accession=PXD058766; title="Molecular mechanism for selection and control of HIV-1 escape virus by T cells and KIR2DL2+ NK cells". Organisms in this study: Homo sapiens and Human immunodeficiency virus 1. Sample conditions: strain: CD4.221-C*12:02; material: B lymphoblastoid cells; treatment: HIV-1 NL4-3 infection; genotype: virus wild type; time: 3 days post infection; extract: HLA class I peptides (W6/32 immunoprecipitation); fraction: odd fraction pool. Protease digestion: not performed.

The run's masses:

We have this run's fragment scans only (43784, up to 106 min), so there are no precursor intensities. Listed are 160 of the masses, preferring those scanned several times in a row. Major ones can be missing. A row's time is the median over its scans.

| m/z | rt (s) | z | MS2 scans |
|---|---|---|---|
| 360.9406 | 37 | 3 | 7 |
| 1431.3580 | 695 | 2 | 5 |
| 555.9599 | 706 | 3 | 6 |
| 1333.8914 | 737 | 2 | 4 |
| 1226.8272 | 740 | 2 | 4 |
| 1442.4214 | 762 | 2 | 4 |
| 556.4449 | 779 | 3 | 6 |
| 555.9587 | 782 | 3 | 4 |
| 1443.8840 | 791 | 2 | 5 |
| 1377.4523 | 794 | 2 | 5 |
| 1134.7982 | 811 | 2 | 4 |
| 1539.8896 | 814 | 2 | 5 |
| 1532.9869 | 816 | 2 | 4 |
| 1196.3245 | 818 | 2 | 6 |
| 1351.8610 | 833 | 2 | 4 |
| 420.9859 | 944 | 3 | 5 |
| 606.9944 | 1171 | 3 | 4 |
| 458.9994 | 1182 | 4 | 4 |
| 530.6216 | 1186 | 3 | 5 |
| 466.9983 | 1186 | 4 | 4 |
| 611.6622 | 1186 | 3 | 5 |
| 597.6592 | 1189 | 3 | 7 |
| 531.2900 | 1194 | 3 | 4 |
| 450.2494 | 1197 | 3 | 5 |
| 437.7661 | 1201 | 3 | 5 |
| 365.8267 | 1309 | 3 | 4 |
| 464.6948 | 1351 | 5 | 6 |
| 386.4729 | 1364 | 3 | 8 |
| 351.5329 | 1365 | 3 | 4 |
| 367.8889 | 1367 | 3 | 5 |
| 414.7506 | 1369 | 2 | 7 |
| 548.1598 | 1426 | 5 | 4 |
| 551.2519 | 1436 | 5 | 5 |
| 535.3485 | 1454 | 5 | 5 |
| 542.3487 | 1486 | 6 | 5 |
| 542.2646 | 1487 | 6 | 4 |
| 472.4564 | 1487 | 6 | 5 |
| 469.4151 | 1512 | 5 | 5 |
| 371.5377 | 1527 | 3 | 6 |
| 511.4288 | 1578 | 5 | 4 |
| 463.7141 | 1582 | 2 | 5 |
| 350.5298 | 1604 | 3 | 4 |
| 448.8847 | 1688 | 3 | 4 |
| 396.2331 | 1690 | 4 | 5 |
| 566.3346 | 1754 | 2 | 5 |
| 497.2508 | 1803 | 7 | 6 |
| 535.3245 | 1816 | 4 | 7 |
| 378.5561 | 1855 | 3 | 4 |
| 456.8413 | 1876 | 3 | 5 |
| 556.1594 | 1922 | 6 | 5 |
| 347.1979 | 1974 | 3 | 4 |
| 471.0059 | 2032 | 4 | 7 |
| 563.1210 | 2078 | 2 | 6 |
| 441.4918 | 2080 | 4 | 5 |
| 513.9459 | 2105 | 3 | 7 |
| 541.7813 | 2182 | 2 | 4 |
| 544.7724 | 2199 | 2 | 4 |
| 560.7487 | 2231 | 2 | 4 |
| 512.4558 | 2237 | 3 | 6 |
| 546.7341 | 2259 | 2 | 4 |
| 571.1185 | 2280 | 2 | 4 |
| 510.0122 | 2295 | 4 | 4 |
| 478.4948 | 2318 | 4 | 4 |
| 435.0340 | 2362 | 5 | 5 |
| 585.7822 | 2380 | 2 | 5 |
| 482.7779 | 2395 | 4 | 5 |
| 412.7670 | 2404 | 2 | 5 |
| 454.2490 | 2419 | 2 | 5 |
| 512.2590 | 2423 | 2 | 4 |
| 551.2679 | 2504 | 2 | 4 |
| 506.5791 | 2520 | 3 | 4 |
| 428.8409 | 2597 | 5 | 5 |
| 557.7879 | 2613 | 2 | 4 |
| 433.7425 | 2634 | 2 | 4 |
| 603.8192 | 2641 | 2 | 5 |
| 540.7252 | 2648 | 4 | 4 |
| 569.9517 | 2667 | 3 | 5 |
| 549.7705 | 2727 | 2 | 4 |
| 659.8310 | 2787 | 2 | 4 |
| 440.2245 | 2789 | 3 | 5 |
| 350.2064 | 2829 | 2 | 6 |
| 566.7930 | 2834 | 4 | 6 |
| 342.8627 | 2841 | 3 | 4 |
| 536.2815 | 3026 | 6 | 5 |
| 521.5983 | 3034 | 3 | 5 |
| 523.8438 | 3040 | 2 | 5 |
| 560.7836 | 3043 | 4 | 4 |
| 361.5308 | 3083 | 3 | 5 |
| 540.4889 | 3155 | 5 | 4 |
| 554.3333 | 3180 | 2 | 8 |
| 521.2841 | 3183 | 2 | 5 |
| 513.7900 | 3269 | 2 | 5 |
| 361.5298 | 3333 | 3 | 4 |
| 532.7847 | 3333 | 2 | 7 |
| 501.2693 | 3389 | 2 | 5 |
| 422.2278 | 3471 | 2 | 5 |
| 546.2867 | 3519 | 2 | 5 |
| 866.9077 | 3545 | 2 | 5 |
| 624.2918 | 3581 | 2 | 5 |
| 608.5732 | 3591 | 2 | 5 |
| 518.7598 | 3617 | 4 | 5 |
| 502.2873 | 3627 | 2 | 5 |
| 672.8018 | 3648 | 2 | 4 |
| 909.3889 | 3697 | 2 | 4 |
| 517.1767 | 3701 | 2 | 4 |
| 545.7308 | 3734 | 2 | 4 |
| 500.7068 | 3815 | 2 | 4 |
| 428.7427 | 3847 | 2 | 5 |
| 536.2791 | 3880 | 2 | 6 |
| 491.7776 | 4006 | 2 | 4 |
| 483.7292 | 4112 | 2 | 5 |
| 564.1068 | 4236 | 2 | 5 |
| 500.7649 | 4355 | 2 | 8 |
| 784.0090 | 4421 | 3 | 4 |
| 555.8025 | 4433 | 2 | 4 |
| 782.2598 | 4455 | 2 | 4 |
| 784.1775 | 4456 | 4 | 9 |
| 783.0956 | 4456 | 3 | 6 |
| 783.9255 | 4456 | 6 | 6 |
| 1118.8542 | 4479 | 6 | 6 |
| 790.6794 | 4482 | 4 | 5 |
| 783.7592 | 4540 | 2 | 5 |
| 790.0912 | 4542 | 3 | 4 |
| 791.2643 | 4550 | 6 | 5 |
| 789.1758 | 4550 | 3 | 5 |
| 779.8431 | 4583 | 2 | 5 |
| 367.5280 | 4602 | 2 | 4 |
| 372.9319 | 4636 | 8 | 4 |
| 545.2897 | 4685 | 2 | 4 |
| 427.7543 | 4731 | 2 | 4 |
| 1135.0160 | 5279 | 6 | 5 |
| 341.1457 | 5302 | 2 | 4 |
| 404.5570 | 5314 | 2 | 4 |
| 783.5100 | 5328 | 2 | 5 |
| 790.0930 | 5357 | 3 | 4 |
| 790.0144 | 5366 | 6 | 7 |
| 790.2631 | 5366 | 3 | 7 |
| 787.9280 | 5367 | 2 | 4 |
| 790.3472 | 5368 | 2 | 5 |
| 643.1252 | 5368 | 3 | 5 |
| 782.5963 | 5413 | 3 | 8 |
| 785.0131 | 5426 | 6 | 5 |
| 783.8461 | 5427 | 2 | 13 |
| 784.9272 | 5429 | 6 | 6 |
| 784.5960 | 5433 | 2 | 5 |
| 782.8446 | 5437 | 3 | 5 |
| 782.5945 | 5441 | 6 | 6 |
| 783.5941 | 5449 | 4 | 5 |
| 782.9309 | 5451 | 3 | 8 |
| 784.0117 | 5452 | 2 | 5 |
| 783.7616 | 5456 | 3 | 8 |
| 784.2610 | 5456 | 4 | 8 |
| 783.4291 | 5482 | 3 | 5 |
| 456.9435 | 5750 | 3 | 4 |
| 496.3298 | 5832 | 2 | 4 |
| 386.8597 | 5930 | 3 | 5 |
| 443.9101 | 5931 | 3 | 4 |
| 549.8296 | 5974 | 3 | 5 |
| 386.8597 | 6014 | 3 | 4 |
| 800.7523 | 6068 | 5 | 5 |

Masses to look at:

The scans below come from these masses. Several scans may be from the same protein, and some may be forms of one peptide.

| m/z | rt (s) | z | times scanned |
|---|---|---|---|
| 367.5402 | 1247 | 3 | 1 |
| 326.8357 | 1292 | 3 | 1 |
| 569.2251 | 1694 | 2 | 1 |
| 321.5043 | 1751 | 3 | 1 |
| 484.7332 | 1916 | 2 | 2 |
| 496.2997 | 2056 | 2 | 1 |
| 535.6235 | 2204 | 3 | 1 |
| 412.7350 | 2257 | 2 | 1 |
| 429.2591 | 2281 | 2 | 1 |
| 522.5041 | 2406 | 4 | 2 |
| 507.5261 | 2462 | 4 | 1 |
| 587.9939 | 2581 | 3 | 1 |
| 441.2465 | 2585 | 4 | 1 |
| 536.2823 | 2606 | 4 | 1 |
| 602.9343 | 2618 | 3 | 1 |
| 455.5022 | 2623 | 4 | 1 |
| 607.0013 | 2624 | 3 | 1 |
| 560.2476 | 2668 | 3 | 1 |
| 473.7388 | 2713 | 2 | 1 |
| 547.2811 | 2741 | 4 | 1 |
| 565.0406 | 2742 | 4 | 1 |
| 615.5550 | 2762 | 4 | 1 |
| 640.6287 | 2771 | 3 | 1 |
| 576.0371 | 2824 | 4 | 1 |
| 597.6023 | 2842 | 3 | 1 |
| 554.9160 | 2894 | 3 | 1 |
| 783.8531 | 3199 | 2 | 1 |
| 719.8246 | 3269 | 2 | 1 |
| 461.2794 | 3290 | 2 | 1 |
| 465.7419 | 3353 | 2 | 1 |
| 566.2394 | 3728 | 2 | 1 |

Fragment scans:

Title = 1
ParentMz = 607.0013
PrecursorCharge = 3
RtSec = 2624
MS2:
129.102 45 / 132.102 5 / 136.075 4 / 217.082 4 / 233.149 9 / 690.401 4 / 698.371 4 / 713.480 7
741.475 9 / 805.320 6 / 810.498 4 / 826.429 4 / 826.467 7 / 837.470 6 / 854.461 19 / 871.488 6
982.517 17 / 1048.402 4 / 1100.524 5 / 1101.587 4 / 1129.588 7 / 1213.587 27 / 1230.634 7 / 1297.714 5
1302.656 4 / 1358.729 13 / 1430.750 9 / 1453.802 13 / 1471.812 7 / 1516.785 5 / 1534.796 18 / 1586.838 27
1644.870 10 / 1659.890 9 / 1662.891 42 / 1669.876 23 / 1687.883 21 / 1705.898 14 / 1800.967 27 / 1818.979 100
Ion assignments: y1 at 132.102 | y2 at 233.149 | y6 at 690.401 | y7 at 837.470 | y12 at 1534.796 | y13 at 1662.891 | b7 at 854.461 | b8 at 982.517 | b9 at 1129.588 | b10 at 1230.634 | b11 at 1358.729 | b12 at 1471.812 | b13 at 1586.838 | b14 at 1687.883 | y12-18 at 1516.785 | y13-18 at 1644.870 | b12-18 at 1453.802 | b14-18 at 1669.876 | a2 at 129.102 | a7 at 826.467 | a9 at 1101.587 | a14 at 1659.890 | p at 1818.979 | internal DT at 217.082
Top candidate: GVKFREHQFTKIDTI
Posterior probability: 99%
Protein: Ephrin type-A receptor 3 (EPHA3, P29320)

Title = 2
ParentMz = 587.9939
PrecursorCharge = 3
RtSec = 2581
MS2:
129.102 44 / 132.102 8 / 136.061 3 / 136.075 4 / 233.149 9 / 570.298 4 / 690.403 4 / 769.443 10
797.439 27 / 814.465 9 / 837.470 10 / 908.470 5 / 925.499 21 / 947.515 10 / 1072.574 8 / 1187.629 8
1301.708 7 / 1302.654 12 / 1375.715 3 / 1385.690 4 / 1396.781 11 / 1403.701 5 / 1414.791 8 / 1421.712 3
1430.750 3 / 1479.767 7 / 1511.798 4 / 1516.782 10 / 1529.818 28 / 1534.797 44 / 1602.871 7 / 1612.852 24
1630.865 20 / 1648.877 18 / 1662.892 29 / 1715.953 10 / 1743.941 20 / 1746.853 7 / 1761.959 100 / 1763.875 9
Compared with scan 1, this peptide measures about 57.02 Da lighter. The peaks in common include that scan's y1, y2, y6, y7, y12 and y13. Shifted by that mass: scan 1's b7 to 797.439 (b6 here), b8 to 925.499 (b7 here), b9 to 1072.574 (b8 here), b11 to 1301.708 (b10 here), b12 to 1414.791 (b11 here).
Ion assignments: y1 at 132.102 | y2 at 233.149 | y6 at 690.403 | y7 at 837.470 | y12 at 1534.797 | y13 at 1662.892 | b6 at 797.439 | b7 at 925.499 | b8 at 1072.574 | b10 at 1301.708 | b11 at 1414.791 | b12 at 1529.818 | b13 at 1630.865 | y8-18 at 947.515 | y12-18 at 1516.782 | b7-17 at 908.470 | b11-18 at 1396.781 | b12-18 at 1511.798 | b13-18 at 1612.852 | a6 at 769.443 | a13 at 1602.871 | p at 1761.959
Top candidate: VKFREHQFTKIDTI
Posterior probability: 99%
Protein: Ephrin type-A receptor 3 (EPHA3, P29320)

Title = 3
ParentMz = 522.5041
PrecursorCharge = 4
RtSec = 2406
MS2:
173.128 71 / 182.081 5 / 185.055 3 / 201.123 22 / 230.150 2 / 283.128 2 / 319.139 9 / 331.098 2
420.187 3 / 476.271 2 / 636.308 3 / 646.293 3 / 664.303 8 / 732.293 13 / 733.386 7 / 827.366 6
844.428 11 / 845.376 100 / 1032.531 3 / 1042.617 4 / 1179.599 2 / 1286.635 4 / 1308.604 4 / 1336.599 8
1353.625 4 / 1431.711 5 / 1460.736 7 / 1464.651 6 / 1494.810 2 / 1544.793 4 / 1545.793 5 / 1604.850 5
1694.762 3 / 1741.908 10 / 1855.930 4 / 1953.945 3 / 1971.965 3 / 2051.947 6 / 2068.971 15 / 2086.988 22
Ion assignments: y4 at 476.271 | y13 at 1604.850 | y14 at 1741.908 | y16 at 1971.965 | b11 at 1336.599 | b12 at 1464.651 | b16 at 1953.945 | y6-18 at 733.386 | b14-18 at 1694.762 | a11 at 1308.604 | p at 2086.988
Top candidate: DDDHGVKFREHQFTKID
Posterior probability: 90%
Protein: Ephrin type-A receptor 3 (EPHA3, P29320)

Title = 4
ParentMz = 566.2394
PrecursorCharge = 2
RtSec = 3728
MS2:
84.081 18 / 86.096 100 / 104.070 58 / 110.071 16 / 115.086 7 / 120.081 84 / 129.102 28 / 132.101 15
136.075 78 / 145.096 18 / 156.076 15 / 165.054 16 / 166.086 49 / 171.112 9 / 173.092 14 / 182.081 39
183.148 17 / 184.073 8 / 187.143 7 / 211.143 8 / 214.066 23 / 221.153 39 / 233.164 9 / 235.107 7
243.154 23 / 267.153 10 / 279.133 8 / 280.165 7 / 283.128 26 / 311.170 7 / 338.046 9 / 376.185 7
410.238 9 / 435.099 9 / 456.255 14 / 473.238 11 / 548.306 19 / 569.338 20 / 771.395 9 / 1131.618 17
Ion assignments: no ion series assigned
Top candidate: no reliable match

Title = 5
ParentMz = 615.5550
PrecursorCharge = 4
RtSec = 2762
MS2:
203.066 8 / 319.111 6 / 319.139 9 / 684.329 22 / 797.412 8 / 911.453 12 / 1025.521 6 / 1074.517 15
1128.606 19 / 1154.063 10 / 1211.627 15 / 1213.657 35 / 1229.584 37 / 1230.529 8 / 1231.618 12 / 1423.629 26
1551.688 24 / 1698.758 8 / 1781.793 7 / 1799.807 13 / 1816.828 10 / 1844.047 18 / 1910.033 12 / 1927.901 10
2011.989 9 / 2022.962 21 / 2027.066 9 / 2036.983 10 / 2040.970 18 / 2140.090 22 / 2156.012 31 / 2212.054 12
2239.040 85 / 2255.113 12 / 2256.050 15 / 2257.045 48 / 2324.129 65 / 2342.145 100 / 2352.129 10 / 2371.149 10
Ion assignments: y17 at 2027.066 | b2 at 203.066 | b12 at 1423.629 | b13 at 1551.688 | b14 at 1698.758 | b15 at 1799.807 | b16 at 1927.901 | b17 at 2040.970 | b18 at 2156.012 | b19 at 2257.045 | b15-18 at 1781.793 | b17-18 at 2022.962 | b19-18 at 2239.040 | b20-18 at 2352.129
Top candidate: SDDDHGVKFREHQFTKIDTIA
Posterior probability: 99%
Protein: Ephrin type-A receptor 3 (EPHA3, P29320)

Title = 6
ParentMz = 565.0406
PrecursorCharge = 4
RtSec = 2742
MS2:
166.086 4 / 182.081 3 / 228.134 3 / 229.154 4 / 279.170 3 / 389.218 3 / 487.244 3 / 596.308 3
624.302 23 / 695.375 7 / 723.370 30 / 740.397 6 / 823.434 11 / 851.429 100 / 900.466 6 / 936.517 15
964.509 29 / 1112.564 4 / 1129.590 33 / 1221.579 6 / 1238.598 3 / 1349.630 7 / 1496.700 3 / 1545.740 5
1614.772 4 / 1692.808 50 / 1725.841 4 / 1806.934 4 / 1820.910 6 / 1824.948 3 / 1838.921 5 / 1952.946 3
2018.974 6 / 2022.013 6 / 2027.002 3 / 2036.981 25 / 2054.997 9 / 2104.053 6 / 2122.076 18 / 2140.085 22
Against scan 5, the neutral mass is about 202.06 Da lighter. Moved by the same mass: that scan's b12 to 1221.579 (b10 here), b13 to 1349.630 (b11 here), b14 to 1496.700 (b12 here), b16 to 1725.841 (b14 here), b17 to 1838.921 (b15 here).
Ion assignments: b10 at 1221.579 | b11 at 1349.630 | b12 at 1496.700 | b14 at 1725.841 | b15 at 1838.921 | b17 at 2054.997 | b18^3 at 723.370 | b15-18 at 1820.910 | b17-18 at 2036.981 | a17 at 2027.002
Top candidate: DDHGVKFREHQFTKIDTIA
Posterior probability: 85%
Protein: Ephrin type-A receptor 3 (EPHA3, P29320)

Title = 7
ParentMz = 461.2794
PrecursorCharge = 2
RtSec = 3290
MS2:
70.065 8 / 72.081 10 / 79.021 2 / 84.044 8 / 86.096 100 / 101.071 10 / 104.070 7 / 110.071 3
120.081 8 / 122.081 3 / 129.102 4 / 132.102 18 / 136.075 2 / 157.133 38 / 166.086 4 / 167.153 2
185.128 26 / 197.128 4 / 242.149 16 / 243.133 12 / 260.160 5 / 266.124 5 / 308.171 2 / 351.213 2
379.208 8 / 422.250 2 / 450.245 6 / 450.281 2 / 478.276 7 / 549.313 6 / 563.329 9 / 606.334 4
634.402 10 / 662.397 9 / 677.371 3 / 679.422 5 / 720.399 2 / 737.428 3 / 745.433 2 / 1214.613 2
Ion assignments: y1 at 132.102 | y2 at 260.160 | y7 at 737.428 | b2 at 185.128 | b5 at 450.245 | b6 at 563.329 | b7 at 662.397 | y2-18 at 242.149 | y2-17 at 243.133 | y7-17 at 720.399 | a2 at 157.133 | a5 at 422.250 | a7 at 634.402 | internal AGH at 266.124 | internal GHL at 308.171 | internal AGHL at 379.208 | internal HLVQ at 478.276 | imm(V) at 72.081 | imm(Q-17) at 84.044 | imm(L/I) at 86.096 | imm(Q) at 101.071 | imm(H) at 110.071
Top candidate: LAAGHLVQL
Posterior probability: 99%
Protein: Lanosterol 14-alpha demethylase (CYP51A1, Q16850)

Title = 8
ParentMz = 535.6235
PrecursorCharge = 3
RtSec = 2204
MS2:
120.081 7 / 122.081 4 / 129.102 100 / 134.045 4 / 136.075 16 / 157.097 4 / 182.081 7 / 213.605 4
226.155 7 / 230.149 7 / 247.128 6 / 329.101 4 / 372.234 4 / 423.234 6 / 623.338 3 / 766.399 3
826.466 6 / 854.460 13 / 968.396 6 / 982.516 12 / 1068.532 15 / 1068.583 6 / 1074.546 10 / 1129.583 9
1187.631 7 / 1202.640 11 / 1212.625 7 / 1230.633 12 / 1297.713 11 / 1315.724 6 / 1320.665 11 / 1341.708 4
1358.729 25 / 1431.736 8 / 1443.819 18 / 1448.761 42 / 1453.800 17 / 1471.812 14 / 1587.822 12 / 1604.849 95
Against scan 1, this peptide measures about 214.13 Da lighter. Shared peaks include that scan's b7, b8, b9, b10, b11 and b12. Moved by the same mass: that scan's y7 to 623.338 (y5 here), y12 to 1320.665 (y10 here), y13 to 1448.761 (y11 here).
Ion assignments: y1 at 134.045 | y2 at 247.128 | y5 at 623.338 | y10 at 1320.665 | y11 at 1448.761 | b2 at 157.097 | b7 at 854.460 | b8 at 982.516 | b9 at 1129.583 | b10 at 1230.633 | b11 at 1358.729 | b12 at 1471.812 | y11-17 at 1431.736 | b10-18 at 1212.625 | b11-17 at 1341.708 | b12-18 at 1453.800 | a2 at 129.102 | a7 at 826.466 | a10 at 1202.640 | a12 at 1443.819 | p at 1604.849 | internal TK at 230.149 | imm(F) at 120.081
Top candidate: GVKFREHQFTKID
Posterior probability: 99%
Protein: Ephrin type-A receptor 3 (EPHA3, P29320)

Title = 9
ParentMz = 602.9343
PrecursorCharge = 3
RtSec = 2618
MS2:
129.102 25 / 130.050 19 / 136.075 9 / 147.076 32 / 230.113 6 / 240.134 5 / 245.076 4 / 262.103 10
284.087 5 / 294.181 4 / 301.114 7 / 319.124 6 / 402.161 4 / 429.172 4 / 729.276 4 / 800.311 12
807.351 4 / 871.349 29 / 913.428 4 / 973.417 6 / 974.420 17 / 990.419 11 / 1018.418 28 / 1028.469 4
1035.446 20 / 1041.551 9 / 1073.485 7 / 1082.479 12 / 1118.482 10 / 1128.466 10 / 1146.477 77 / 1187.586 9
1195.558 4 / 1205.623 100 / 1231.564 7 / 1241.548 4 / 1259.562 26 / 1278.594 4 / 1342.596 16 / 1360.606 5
Ion assignments: y1 at 147.076 | y2 at 262.103 | y3 at 319.124 | b6 at 729.276 | b7 at 800.311 | b8 at 871.349 | b9 at 1018.418 | b10 at 1146.477 | b11 at 1259.562 | b12 at 1360.606 | y1-17 at 130.050 | y2-17 at 245.076 | y3-18 at 301.114 | y4-18 at 429.172 | b8-64 at 807.351 | b10-64 at 1082.479 | b10-18 at 1128.466 | b11-64 at 1195.558 | b11-18 at 1241.548 | b12-18 at 1342.596 | a9 at 990.419 | a10 at 1118.482 | a11 at 1231.564 | internal TQ at 230.113 | internal TQGD at 402.161 | imm(Y) at 136.075
Top candidate: HSM[+15.9949]YHGAAFQLTQGDQ
Posterior probability: 99%
Protein: Lymphotoxin-alpha (LTA, P01374)

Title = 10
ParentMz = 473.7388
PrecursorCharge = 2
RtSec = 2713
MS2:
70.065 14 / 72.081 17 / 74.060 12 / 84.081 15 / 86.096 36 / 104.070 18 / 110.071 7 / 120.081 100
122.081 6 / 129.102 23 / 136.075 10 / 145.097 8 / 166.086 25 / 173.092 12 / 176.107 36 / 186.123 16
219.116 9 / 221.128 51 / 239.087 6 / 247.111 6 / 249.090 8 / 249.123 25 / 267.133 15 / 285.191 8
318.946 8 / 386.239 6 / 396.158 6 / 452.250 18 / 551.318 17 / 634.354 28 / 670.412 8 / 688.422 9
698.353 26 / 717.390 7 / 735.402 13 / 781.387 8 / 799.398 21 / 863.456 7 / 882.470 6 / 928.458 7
Ion assignments: y1 at 166.086 | y2 at 267.133 | y4 at 452.250 | y5 at 551.318 | y6 at 698.353 | y7 at 799.398 | b2 at 249.123 | b3 at 396.158 | b7 at 781.387 | y6-64 at 634.354 | y7-64 at 735.402 | b7-64 at 717.390 | a2 at 221.128 | internal GK at 186.123 | internal M[+15.9949]V-28 at 219.116 | internal M[+15.9949]V at 247.111 | internal TM[+15.9949] at 249.090 | internal VGK at 285.191 | internal VGKT at 386.239 | imm(V) at 72.081 | imm(T) at 74.060 | imm(K-17) at 84.081 | imm(F) at 120.081
Top candidate: FTM[+15.9949]VGKTF
Posterior probability: 99%
Protein: Lanosterol 14-alpha demethylase (CYP51A1, Q16850)

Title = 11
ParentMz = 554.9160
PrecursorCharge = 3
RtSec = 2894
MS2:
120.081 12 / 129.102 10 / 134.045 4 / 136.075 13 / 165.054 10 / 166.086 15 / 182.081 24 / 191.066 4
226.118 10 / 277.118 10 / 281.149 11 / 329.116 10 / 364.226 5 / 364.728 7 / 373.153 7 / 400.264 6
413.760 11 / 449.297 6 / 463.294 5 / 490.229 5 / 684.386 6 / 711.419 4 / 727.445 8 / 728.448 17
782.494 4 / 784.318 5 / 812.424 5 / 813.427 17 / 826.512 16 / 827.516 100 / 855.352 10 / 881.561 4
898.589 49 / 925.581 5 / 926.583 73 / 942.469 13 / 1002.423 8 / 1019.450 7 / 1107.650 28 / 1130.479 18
Ion assignments: y1 at 134.045 | y2 at 191.066 | b7 at 784.318 | b8 at 855.352 | b9 at 1002.423 | b10 at 1130.479 | imm(F) at 120.081 | imm(Y) at 136.075
Top candidate: HSMYHGAAFQLTQGD
Posterior probability: 90%
Protein: Lymphotoxin-alpha (LTA, P01374)

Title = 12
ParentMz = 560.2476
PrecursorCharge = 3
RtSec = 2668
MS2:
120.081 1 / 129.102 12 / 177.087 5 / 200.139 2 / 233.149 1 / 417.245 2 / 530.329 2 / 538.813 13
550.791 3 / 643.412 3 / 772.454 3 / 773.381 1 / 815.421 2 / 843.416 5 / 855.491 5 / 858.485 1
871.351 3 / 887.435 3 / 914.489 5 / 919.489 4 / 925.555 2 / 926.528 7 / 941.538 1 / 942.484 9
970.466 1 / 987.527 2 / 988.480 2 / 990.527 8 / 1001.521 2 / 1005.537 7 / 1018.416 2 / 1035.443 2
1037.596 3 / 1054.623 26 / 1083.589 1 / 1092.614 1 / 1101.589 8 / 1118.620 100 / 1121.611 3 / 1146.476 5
Compared with scan 11, the neutral mass is about 15.99 Da heavier. Shifted by that mass: scan 11's b8 to 871.351, b9 to 1018.416, b10 to 1146.476.
Ion assignments: b8 at 871.351 | b9 at 1018.416 | b10 at 1146.476 | imm(F) at 120.081
Top candidate: HSM[+15.9949]YHGAAFQLTQGD
Posterior probability: 60%
Protein: Lymphotoxin-alpha (LTA, P01374), if the peptide is right
Probably mixed in: KAM[+15.9949]ELIREL/2 at m/z 559.82, with b2 at 200.139 | y3 at 417.245 | y4 at 530.329 | y5 at 643.412 | y6 at 772.454 | b7 at 858.485 | y7 at 919.489 | b8 at 987.527 | y8 at 990.527

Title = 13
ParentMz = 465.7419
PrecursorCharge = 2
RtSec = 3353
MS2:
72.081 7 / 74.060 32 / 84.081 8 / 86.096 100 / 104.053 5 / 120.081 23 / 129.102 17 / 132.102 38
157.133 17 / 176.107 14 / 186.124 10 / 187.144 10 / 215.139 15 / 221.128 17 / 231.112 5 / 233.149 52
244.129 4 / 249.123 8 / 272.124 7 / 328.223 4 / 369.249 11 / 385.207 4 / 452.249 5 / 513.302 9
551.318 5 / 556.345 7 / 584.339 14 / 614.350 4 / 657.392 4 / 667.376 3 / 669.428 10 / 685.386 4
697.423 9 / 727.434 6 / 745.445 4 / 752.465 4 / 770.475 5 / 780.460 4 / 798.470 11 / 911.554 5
Compared with scan 10, the neutral mass is about 15.99 Da lighter. Shared peaks include scan 10's b2, y4 and y5.
Ion assignments: y4 at 452.249 | y5 at 551.318 | b2 at 249.123 | b2-18 at 231.112 | a2 at 221.128 | imm(V) at 72.081 | imm(T) at 74.060 | imm(K-17) at 84.081 | imm(M) at 104.053 | imm(F) at 120.081
Top candidate: FTMVGKTF
Posterior probability: 90%
Protein: Lanosterol 14-alpha demethylase (CYP51A1, Q16850)

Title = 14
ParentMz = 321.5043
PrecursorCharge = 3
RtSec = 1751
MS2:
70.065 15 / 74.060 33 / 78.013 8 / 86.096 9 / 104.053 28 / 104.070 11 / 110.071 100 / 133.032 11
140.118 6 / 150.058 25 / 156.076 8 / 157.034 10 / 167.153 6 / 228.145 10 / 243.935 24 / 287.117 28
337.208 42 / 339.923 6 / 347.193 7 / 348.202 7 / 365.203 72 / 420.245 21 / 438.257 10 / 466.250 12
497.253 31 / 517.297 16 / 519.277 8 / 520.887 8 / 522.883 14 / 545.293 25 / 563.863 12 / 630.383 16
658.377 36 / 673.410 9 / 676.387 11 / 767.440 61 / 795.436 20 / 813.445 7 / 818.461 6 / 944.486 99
Ion assignments: y1 at 150.058 | y2 at 287.117 | y4 at 497.253 | b2 at 228.145 | b3 at 365.203 | b4 at 466.250 | b6 at 676.387 | b7 at 813.445 | b3-18 at 347.193 | b5-18 at 545.293 | b6-18 at 658.377 | b7-18 at 795.436 | a3 at 337.208 | a4 at 438.257 | internal PLH at 348.202 | imm(P) at 70.065 | imm(T) at 74.060 | imm(L/I) at 86.096 | imm(M) at 104.053 | imm(H) at 110.071
Top candidate: RAHTPLHM
Posterior probability: 99%
Protein: Probable palmitoyltransferase ZDHHC24 (ZDHHC24, Q6UX98)

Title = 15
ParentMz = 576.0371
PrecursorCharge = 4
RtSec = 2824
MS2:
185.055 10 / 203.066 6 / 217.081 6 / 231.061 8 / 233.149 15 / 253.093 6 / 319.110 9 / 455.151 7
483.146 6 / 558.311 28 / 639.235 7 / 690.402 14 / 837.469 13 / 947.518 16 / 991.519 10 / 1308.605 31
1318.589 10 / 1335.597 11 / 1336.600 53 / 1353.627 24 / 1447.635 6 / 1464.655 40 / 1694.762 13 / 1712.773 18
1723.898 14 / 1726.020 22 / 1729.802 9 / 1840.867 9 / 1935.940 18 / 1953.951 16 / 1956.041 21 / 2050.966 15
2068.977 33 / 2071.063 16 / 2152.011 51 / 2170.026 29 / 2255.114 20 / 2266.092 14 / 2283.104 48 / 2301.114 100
Against scan 3, the neutral mass is about 214.13 Da heavier. Shared peaks include scan 3's b11, b12 and b16. Shifted by that mass: that scan's y4 to 690.402 (y6 here), y14 to 1956.041 (y16 here).
Ion assignments: y2 at 233.149 | y6 at 690.402 | y7 at 837.469 | y16 at 1956.041 | y17 at 2071.063 | b2 at 231.061 | b4 at 483.146 | b6 at 639.235 | b11 at 1336.600 | b12 at 1464.655 | b14 at 1712.773 | b15 at 1840.867 | b16 at 1953.951 | b17 at 2068.977 | b18 at 2170.026 | y8-18 at 947.518 | b11-18 at 1318.589 | b12-17 at 1447.635 | b14-18 at 1694.762 | b16-18 at 1935.940 | b17-18 at 2050.966 | b18-18 at 2152.011 | a2 at 203.066 | a4 at 455.151 | a11 at 1308.605 | p at 2301.114 | internal DT at 217.081 | internal DH at 253.093
Top candidate: DDDHGVKFREHQFTKIDTI
Posterior probability: 99%
Protein: Ephrin type-A receptor 3 (EPHA3, P29320)

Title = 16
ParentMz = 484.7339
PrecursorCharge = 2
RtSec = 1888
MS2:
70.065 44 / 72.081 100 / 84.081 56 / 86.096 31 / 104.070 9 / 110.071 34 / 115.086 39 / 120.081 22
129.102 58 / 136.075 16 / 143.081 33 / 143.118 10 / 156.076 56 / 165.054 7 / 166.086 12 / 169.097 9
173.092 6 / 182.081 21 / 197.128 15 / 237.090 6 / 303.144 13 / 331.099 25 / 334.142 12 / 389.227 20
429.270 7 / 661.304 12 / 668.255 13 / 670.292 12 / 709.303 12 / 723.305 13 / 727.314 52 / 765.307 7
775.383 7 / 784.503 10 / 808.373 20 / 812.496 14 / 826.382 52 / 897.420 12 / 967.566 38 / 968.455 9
Ion assignments: y1 at 166.086 | y2 at 303.144 | y5 at 670.292 | y6 at 727.314 | y7 at 826.382 | y8 at 897.420 | b2 at 143.081 | y6-18 at 709.303 | y7-18 at 808.373 | a2 at 115.086 | p at 968.455 | imm(V) at 72.081 | imm(H) at 110.071 | imm(F) at 120.081
Top candidate: AAVGTHEHF
Posterior probability: 99%
Protein: Unconventional myosin-If (MYO1F, O00160)

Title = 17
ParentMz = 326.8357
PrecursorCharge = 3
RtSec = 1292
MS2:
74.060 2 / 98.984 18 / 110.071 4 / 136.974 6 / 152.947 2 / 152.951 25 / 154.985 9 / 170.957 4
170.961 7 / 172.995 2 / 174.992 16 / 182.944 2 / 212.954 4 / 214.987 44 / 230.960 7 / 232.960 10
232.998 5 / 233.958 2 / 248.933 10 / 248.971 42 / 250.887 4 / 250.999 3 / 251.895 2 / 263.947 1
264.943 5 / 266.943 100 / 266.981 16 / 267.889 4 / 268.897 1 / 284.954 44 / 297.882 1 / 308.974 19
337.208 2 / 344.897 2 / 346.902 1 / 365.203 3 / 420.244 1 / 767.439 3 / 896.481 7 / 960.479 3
Ion assignments: b3 at 365.203 | a3 at 337.208 | imm(T) at 74.060 | imm(H) at 110.071
Top candidate: RAHTPLHM[+15.9949]
Posterior probability: 35%
Protein: Probable palmitoyltransferase ZDHHC24 (ZDHHC24, Q6UX98), if the peptide is right

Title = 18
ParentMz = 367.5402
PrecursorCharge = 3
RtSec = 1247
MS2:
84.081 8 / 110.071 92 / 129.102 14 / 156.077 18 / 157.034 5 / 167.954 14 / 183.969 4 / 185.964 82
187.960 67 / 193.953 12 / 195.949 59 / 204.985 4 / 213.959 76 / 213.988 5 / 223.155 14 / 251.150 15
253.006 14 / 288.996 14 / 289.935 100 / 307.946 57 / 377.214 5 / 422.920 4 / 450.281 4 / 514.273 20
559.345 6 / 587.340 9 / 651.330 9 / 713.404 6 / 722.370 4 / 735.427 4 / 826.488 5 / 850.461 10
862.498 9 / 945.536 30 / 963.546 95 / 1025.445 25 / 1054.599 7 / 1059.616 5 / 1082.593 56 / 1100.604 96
Ion assignments: y1 at 156.077 | y4 at 514.273 | y5 at 651.330 | y6 at 722.370 | y7 at 850.461 | y8 at 963.546 | b2 at 251.150 | b4 at 450.281 | b5 at 587.340 | b8 at 945.536 | a2 at 223.155 | a5 at 559.345 | p at 1100.604 | imm(K-17) at 84.081 | imm(H) at 110.071
Top candidate: HLKAHTRTH
Posterior probability: 99%
Protein: Krueppel-like factor 10 (KLF10, Q13118)

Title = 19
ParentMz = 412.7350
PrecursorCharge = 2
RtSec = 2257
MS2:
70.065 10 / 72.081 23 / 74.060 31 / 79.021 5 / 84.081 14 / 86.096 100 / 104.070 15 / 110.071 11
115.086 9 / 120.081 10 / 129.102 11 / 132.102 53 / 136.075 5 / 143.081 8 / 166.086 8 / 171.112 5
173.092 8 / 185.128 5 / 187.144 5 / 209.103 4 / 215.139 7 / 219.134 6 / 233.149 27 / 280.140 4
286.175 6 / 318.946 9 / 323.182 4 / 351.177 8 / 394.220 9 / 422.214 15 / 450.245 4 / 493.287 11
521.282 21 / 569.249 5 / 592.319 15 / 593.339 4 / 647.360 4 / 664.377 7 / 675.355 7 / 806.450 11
Ion assignments: y1 at 132.102 | y2 at 233.149 | b2 at 143.081 | b4 at 351.177 | b5 at 422.214 | b6 at 521.282 | b7 at 592.319 | y2-18 at 215.139 | y3-18 at 286.175 | y6-18 at 593.339 | y7-18 at 664.377 | b8-18 at 675.355 | a2 at 115.086 | a4 at 323.182 | a5 at 394.220 | a6 at 493.287 | internal AV at 171.112 | internal AT at 173.092 | internal AH at 209.103 | internal AAH at 280.140 | imm(V) at 72.081 | imm(T) at 74.060 | imm(L/I) at 86.096 | imm(H) at 110.071
Top candidate: AAAHAVATL
Posterior probability: 99%
Protein: Nuclear respiratory factor 1 (NRF1, Q16656)

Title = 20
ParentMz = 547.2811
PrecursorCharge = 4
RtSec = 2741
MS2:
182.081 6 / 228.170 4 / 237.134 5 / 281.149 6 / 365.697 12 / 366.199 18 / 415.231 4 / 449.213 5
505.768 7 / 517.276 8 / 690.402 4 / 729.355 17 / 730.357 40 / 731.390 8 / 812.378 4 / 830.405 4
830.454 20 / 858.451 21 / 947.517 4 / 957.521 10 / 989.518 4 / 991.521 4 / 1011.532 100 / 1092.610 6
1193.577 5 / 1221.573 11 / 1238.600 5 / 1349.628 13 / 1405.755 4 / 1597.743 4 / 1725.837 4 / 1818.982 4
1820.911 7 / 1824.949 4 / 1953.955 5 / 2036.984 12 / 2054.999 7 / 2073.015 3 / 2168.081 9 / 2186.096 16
Against scan 6, the neutral mass is about 71.04 Da lighter. Shared peaks include that scan's b10, b11, b14 and b17.
Ion assignments: y6 at 690.402 | y15 at 1818.982 | b10 at 1221.573 | b11 at 1349.628 | b13 at 1597.743 | b14 at 1725.837 | b16 at 1953.955 | b17 at 2054.999 | y8-18 at 947.517 | b15-18 at 1820.911 | b17-18 at 2036.984 | a10 at 1193.577 | p at 2186.096
Top candidate: DDHGVKFREHQFTKIDTI
Posterior probability: 90%
Protein: Ephrin type-A receptor 3 (EPHA3, P29320)

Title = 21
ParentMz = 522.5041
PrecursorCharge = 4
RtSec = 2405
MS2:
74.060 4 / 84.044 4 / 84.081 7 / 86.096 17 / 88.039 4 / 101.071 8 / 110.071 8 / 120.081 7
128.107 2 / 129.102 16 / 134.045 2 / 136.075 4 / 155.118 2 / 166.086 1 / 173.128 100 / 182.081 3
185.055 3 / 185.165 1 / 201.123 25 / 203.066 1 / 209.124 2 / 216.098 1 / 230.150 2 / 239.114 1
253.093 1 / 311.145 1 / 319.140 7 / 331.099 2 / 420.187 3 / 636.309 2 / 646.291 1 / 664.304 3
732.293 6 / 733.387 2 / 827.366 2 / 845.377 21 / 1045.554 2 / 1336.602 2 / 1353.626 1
Ion assignments: y1 at 134.045 | b11 at 1336.602 | y6-18 at 733.387 | a1 at 88.039 | a2 at 203.066 | imm(T) at 74.060 | imm(E-18) at 84.044 | imm(K-17) at 84.081 | imm(L/I) at 86.096 | imm(Q) at 101.071 | imm(H) at 110.071 | imm(F) at 120.081
Top candidate: DDDHGVKFREHQFTKID
Posterior probability: 60%
Protein: Ephrin type-A receptor 3 (EPHA3, P29320), if the peptide is right

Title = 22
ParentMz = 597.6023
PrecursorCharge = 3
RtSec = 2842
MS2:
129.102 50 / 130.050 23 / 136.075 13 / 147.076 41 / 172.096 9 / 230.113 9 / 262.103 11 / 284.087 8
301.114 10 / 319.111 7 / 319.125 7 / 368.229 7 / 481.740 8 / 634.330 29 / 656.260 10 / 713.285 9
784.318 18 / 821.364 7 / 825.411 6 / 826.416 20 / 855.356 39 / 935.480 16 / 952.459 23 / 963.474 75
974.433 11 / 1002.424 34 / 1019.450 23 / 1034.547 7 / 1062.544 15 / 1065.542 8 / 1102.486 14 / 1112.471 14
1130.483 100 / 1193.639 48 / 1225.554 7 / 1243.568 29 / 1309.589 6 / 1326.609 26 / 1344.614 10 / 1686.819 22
Relative to scan 9, this peptide measures about 16.00 Da lighter. The peaks in common include scan 9's y1, y2 and y3. Shifted by that mass: that scan's b6 to 713.285, b7 to 784.318, b8 to 855.356, b9 to 1002.424, b10 to 1130.483.
Ion assignments: y1 at 147.076 | y2 at 262.103 | y3 at 319.125 | b5 at 656.260 | b6 at 713.285 | b7 at 784.318 | b8 at 855.356 | b9 at 1002.424 | b10 at 1130.483 | b11 at 1243.568 | b12 at 1344.614 | y1-17 at 130.050 | y3-18 at 301.114 | b10-18 at 1112.471 | b11-18 at 1225.554 | b12-18 at 1326.609 | a9 at 974.433 | a10 at 1102.486 | internal TQ at 230.113 | imm(Y) at 136.075
Top candidate: HSMYHGAAFQLTQGDQ
Posterior probability: 99%
Protein: Lymphotoxin-alpha (LTA, P01374)

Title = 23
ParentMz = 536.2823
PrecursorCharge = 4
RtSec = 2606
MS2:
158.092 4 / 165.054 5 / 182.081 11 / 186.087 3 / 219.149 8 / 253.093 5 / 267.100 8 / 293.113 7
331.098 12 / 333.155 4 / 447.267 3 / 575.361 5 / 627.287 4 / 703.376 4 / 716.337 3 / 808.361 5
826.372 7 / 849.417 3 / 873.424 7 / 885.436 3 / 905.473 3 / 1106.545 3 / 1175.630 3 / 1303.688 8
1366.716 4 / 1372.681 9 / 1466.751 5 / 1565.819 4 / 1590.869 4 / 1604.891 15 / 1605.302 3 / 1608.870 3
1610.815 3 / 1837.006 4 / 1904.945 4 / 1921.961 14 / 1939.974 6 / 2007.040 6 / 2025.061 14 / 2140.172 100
Relative to scan 6, this peptide measures about 115.03 Da lighter. Moved by the same mass: scan 6's b10 to 1106.545 (b9 here), b14 to 1610.815 (b13 here), b17 to 1939.974 (b16 here).
Ion assignments: b2 at 253.093 | b9 at 1106.545 | b13 at 1610.815 | b16 at 1939.974 | b16-18 at 1921.961
Top candidate: DHGVKFREHQFTKIDTIA
Posterior probability: 60%
Protein: Ephrin type-A receptor 3 (EPHA3, P29320), if the peptide is right
Probably mixed in: NAFKEITTM[+15.9949]/2 at m/z 535.76, with b2 at 186.087 | y2 at 267.100 | b3 at 333.155 | b6 at 703.376 | y7 at 885.436 | b8 at 905.473

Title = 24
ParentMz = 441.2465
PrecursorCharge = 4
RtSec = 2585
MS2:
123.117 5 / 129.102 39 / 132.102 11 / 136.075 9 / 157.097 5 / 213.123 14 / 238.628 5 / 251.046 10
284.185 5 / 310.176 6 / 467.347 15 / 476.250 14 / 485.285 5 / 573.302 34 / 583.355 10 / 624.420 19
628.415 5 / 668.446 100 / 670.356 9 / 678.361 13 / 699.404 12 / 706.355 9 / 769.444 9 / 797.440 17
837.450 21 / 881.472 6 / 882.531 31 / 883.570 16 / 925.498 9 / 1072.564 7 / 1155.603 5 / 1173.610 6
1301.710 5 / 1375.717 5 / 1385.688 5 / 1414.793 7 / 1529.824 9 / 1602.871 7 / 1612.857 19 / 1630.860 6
The same neutral mass as scan 2, at another charge and at about the same time. The peaks in common include that scan's b6, b7, b8, b10, b11, b12, b13 and y1.
Ion assignments: y1 at 132.102 | b6 at 797.440 | b7 at 925.498 | b8 at 1072.564 | b9 at 1173.610 | b10 at 1301.710 | b11 at 1414.793 | b12 at 1529.824 | b13 at 1630.860 | b9-18 at 1155.603 | b13-18 at 1612.857 | a6 at 769.444 | a13 at 1602.871
Top candidate: VKFREHQFTKIDTI
Posterior probability: 98%
Protein: Ephrin type-A receptor 3 (EPHA3, P29320)

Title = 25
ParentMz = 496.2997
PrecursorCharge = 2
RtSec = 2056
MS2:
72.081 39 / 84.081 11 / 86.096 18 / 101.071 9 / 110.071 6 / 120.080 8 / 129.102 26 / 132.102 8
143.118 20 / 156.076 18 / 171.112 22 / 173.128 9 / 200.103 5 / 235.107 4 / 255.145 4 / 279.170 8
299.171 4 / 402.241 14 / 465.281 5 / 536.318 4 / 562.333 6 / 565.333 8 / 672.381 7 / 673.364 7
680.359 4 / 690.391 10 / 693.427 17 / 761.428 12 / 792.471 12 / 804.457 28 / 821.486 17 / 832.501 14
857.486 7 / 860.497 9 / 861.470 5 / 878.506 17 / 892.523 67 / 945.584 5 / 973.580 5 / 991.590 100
Ion assignments: y1 at 132.102 | y2 at 279.170 | y5 at 565.333 | y6 at 693.427 | y7 at 821.486 | y8 at 892.523 | b2 at 171.112 | b3 at 299.171 | b8 at 860.497 | y7-17 at 804.457 | y7-18^2 at 402.241 | a2 at 143.118 | a8 at 832.501 | p at 991.590 | internal AQ at 200.103 | internal SF at 235.107 | imm(V) at 72.081 | imm(K-17) at 84.081 | imm(L/I) at 86.096 | imm(Q) at 101.071 | imm(F) at 120.080
Top candidate: VAQKKASFL
Posterior probability: 99%
Protein: Large ribosomal subunit protein uL18 (RPL5, P46777)

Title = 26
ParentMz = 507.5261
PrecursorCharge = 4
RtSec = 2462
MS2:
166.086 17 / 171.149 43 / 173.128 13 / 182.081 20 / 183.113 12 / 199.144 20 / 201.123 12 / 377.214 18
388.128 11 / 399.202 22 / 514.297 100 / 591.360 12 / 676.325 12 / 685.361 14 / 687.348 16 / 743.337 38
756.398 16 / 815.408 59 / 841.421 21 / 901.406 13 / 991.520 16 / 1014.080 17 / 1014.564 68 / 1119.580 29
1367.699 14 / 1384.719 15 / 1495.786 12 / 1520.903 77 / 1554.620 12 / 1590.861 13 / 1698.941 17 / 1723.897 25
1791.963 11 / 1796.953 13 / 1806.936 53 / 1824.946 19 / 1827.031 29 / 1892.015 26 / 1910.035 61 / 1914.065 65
Against scan 6, the neutral mass is about 230.06 Da lighter. Moved by the same mass: that scan's b10 to 991.520 (b8 here), b11 to 1119.580 (b9 here), b14 to 1495.786 (b12 here), b17 to 1824.946 (b15 here).
Ion assignments: b8 at 991.520 | b9 at 1119.580 | b11 at 1367.699 | b12 at 1495.786 | b14 at 1723.897 | b15 at 1824.946 | b13-18 at 1590.861 | b15-18 at 1806.936 | a15 at 1796.953
Top candidate: HGVKFREHQFTKIDTIA
Posterior probability: 90%
Protein: Ephrin type-A receptor 3 (EPHA3, P29320)

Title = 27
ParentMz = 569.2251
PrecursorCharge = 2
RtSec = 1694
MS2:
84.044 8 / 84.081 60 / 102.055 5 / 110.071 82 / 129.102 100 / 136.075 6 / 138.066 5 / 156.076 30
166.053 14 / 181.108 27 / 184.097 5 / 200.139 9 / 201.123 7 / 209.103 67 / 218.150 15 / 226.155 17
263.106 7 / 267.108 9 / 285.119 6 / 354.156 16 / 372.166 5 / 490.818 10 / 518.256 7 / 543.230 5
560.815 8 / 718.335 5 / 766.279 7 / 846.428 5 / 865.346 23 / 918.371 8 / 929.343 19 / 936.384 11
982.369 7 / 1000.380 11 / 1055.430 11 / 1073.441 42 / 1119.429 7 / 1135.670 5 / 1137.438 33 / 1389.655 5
Ion assignments: y1 at 156.076 | y2 at 285.119 | y6 at 766.279 | y7 at 929.343 | y8 at 1000.380 | b2 at 209.103 | b3 at 372.166 | b5 at 543.230 | b8 at 982.369 | y1-18 at 138.066 | y2-18 at 267.108 | y7-64 at 865.346 | y8-64 at 936.384 | b3-18 at 354.156 | b8-64 at 918.371 | a2 at 181.108 | p at 1137.438 | imm(E-18) at 84.044 | imm(E) at 102.055 | imm(H) at 110.071 | imm(Y) at 136.075
Top candidate: HAYGNYM[+15.9949]EH
Posterior probability: 99%
Protein: ER degradation-enhancing alpha-mannosidase-like protein 3 (EDEM3, Q9BZQ6)

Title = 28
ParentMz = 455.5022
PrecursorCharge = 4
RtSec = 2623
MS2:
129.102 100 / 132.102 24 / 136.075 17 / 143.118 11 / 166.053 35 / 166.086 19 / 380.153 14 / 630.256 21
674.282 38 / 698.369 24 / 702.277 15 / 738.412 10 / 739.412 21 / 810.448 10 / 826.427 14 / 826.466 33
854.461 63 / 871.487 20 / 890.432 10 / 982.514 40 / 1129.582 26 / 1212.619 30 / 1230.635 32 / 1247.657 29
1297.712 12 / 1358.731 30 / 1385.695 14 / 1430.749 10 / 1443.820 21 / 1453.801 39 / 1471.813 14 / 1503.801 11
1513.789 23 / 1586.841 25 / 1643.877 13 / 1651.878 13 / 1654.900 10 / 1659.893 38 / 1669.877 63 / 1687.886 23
The same neutral mass as scan 1, at another charge and at about the same time. The peaks in common include scan 1's b8, b9, b10, b11, b12, b13, b14 and y1.
Ion assignments: y1 at 132.102 | b7 at 854.461 | b8 at 982.514 | b9 at 1129.582 | b10 at 1230.635 | b11 at 1358.731 | b12 at 1471.813 | b13 at 1586.841 | b14 at 1687.886 | b10-18 at 1212.619 | b12-18 at 1453.801 | b14-18 at 1669.877 | a2 at 129.102 | a7 at 826.466 | a12 at 1443.820 | a14 at 1659.893
Top candidate: GVKFREHQFTKIDTI
Posterior probability: 99%
Protein: Ephrin type-A receptor 3 (EPHA3, P29320)

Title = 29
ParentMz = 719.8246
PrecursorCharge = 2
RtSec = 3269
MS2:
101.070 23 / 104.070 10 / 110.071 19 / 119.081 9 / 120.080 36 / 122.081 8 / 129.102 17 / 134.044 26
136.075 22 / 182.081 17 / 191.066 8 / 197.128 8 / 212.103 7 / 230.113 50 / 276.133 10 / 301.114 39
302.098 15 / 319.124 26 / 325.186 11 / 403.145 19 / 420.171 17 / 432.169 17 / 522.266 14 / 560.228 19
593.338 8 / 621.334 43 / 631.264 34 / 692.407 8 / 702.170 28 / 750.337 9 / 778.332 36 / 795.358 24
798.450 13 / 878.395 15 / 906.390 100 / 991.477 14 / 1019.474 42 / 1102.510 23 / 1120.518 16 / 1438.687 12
Compared with scan 11, this peptide measures about 224.09 Da lighter. Shared peaks include scan 11's y1 and y2. Moved by the same mass: that scan's b7 to 560.228 (b5 here), b8 to 631.264 (b6 here), b9 to 778.332 (b7 here), b10 to 906.390 (b8 here).
Ion assignments: y1 at 134.044 | y2 at 191.066 | y3 at 319.124 | y4 at 420.171 | b3 at 432.169 | b5 at 560.228 | b6 at 631.264 | b7 at 778.332 | b8 at 906.390 | b9 at 1019.474 | b10 at 1120.518 | y3-18 at 301.114 | y3-17 at 302.098 | y4-17 at 403.145 | b10-18 at 1102.510 | a7 at 750.337 | a8 at 878.395 | a9 at 991.477 | internal TQ-18 at 212.103 | internal TQ at 230.113 | internal FQ at 276.133 | imm(Q) at 101.070 | imm(H) at 110.071 | imm(F) at 120.080 | imm(Y) at 136.075
Top candidate: MYHGAAFQLTQGD
Posterior probability: 99%
Protein: Lymphotoxin-alpha (LTA, P01374)

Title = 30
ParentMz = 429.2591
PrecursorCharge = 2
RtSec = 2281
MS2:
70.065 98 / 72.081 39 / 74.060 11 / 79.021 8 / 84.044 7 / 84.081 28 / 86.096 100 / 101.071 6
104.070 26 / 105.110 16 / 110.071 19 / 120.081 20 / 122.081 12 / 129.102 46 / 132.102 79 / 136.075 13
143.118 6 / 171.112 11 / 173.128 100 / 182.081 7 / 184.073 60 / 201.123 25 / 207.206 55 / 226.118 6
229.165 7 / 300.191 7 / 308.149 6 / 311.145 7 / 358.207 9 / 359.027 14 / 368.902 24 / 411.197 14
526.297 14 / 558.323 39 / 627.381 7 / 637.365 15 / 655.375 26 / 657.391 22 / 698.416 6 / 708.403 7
Ion assignments: y1 at 132.102 | y3 at 300.191 | y7 at 657.391 | b2 at 201.123 | b6 at 558.323 | b7 at 655.375 | b7-18 at 637.365 | b8-18 at 708.403 | a1 at 74.060 | a2 at 173.128 | a7 at 627.381 | internal GPA at 226.118 | internal KATG at 358.207 | imm(P) at 70.065 | imm(V) at 72.081 | imm(K-17) at 84.081 | imm(L/I) at 86.096
Top candidate: TVKATGPAL
Posterior probability: 98%
Protein: Large ribosomal subunit protein mL55 (MRPL55, Q7Z7F7)

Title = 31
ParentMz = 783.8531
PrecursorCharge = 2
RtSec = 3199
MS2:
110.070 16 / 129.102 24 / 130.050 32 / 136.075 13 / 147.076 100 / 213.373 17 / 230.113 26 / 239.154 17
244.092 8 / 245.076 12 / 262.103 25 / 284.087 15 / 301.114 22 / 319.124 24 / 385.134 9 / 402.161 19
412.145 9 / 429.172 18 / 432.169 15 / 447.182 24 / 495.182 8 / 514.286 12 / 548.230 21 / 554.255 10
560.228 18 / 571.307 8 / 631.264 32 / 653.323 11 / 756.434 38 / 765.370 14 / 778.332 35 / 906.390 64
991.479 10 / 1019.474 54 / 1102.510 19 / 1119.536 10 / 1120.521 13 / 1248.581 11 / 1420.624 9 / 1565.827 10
Compared with scan 29, the neutral mass is about 128.06 Da heavier. Shared peaks include that scan's b3, b5, b6, b7, b8, b9 and b10. Moved by the same mass: that scan's y1 to 262.103 (y2 here), y2 to 319.124 (y3 here), y3 to 447.182 (y4 here), y4 to 548.230 (y5 here).
Ion assignments: y1 at 147.076 | y2 at 262.103 | y3 at 319.124 | y4 at 447.182 | y5 at 548.230 | b3 at 432.169 | b5 at 560.228 | b6 at 631.264 | b7 at 778.332 | b8 at 906.390 | b9 at 1019.474 | b10 at 1120.521 | b11 at 1248.581 | b13 at 1420.624 | y1-17 at 130.050 | y2-18 at 244.092 | y2-17 at 245.076 | y3-18 at 301.114 | y4-18 at 429.172 | b10-18 at 1102.510 | a9 at 991.479 | internal TQ at 230.113 | internal TQGD at 402.161 | imm(H) at 110.070 | imm(Y) at 136.075
Top candidate: MYHGAAFQLTQGDQ
Posterior probability: 99%
Protein: Lymphotoxin-alpha (LTA, P01374)

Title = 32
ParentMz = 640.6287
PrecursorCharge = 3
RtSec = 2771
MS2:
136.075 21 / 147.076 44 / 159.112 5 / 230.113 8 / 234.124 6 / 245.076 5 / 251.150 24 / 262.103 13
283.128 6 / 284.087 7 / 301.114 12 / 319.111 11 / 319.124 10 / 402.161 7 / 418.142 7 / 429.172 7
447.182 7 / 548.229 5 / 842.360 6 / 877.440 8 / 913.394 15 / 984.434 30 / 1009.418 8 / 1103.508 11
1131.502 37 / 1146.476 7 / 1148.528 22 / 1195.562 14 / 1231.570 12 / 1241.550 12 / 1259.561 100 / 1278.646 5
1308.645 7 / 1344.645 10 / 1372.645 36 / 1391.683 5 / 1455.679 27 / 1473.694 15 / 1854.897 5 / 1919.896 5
Compared with scan 9, this peptide measures about 113.08 Da heavier. Shared peaks include that scan's y1, y2 and y3. Shifted by that mass: scan 9's b6 to 842.360 (b7 here), b7 to 913.394 (b8 here), b8 to 984.434 (b9 here), b9 to 1131.502 (b10 here), b10 to 1259.561 (b11 here).
Ion assignments: y1 at 147.076 | y2 at 262.103 | y3 at 319.124 | y4 at 447.182 | y5 at 548.229 | b2 at 251.150 | b7 at 842.360 | b8 at 913.394 | b9 at 984.434 | b10 at 1131.502 | b11 at 1259.561 | b12 at 1372.645 | b13 at 1473.694 | y2-17 at 245.076 | y3-18 at 301.114 | y4-18 at 429.172 | b11-64 at 1195.562 | b11-18 at 1241.550 | b12-64 at 1308.645 | b13-18 at 1455.679 | a10 at 1103.508 | a11 at 1231.570 | a12 at 1344.645 | internal TQ at 230.113 | internal TQGD at 402.161 | imm(Y) at 136.075
Top candidate: LHSM[+15.9949]YHGAAFQLTQGDQ
Posterior probability: 99%
Protein: Lymphotoxin-alpha (LTA, P01374)

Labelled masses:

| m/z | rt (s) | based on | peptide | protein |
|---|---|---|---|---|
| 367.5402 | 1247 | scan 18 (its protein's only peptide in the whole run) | HLKAHTRTH | KLF10 (rests on one peptide) |
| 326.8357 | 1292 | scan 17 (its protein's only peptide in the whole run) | RAHTPLHM[+15.9949] (only a guess) | ZDHHC24, if the peptide is right (rests on one peptide) |
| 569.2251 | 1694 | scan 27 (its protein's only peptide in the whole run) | HAYGNYM[+15.9949]EH | EDEM3 (rests on one peptide) |
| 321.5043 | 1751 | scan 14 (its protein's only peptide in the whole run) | RAHTPLHM | ZDHHC24 (rests on one peptide) |
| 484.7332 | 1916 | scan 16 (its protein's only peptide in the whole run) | AAVGTHEHF | MYO1F (rests on one peptide) |
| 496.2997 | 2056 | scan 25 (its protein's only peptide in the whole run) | VAQKKASFL | RPL5 (rests on one peptide) |
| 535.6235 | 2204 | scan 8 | GVKFREHQFTKID | EPHA3 |
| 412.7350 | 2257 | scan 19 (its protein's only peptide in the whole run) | AAAHAVATL | NRF1 (rests on one peptide) |
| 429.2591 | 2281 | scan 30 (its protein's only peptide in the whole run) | TVKATGPAL | MRPL55 (rests on one peptide) |
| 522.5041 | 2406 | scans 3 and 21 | DDDHGVKFREHQFTKID | EPHA3 |
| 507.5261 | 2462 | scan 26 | HGVKFREHQFTKIDTIA | EPHA3 |
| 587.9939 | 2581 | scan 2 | VKFREHQFTKIDTI | EPHA3 |
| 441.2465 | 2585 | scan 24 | VKFREHQFTKIDTI | EPHA3 |
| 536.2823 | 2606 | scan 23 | DHGVKFREHQFTKIDTIA (uncertain) | EPHA3, if the peptide is right |
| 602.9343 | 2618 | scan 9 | HSM[+15.9949]YHGAAFQLTQGDQ | LTA |
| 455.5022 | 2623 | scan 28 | GVKFREHQFTKIDTI | EPHA3 |
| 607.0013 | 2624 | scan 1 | GVKFREHQFTKIDTI | EPHA3 |
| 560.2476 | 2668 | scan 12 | HSM[+15.9949]YHGAAFQLTQGD (uncertain) | LTA, if the peptide is right |
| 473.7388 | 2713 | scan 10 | FTM[+15.9949]VGKTF | CYP51A1 |
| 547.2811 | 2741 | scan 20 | DDHGVKFREHQFTKIDTI | EPHA3 |
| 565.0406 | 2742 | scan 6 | DDHGVKFREHQFTKIDTIA | EPHA3 |
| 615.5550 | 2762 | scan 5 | SDDDHGVKFREHQFTKIDTIA | EPHA3 |
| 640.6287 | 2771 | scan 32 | LHSM[+15.9949]YHGAAFQLTQGDQ | LTA |
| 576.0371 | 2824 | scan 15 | DDDHGVKFREHQFTKIDTI | EPHA3 |
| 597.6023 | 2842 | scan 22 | HSMYHGAAFQLTQGDQ | LTA |
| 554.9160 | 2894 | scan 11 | HSMYHGAAFQLTQGD | LTA |
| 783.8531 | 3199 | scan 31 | MYHGAAFQLTQGDQ | LTA |
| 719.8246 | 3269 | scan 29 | MYHGAAFQLTQGD | LTA |
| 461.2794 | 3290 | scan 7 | LAAGHLVQL | CYP51A1 |
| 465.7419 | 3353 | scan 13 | FTMVGKTF | CYP51A1 |
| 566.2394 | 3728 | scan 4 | unknown | - |

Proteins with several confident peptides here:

- Scans 1, 2, 3, 5, 6, 8, 15, 20, 24, 26 and 28: 9 peptides of Ephrin type-A receptor 3 (EPHA3, P29320). These scans cover residues 127-147 of its 983 residues. Scans 21 and 23 may belong here too.
- Scans 7, 10 and 13: 2 peptides of Lanosterol 14-alpha demethylase (CYP51A1, Q16850). These scans cover residues 52-60 and 104-111 of its 509 residues.
- Scans 9, 11, 22, 29, 31 and 32: 5 peptides of Lymphotoxin-alpha (LTA, P01374). These scans cover residues 164-180 of its 205 residues. Scan 12 may belong here too.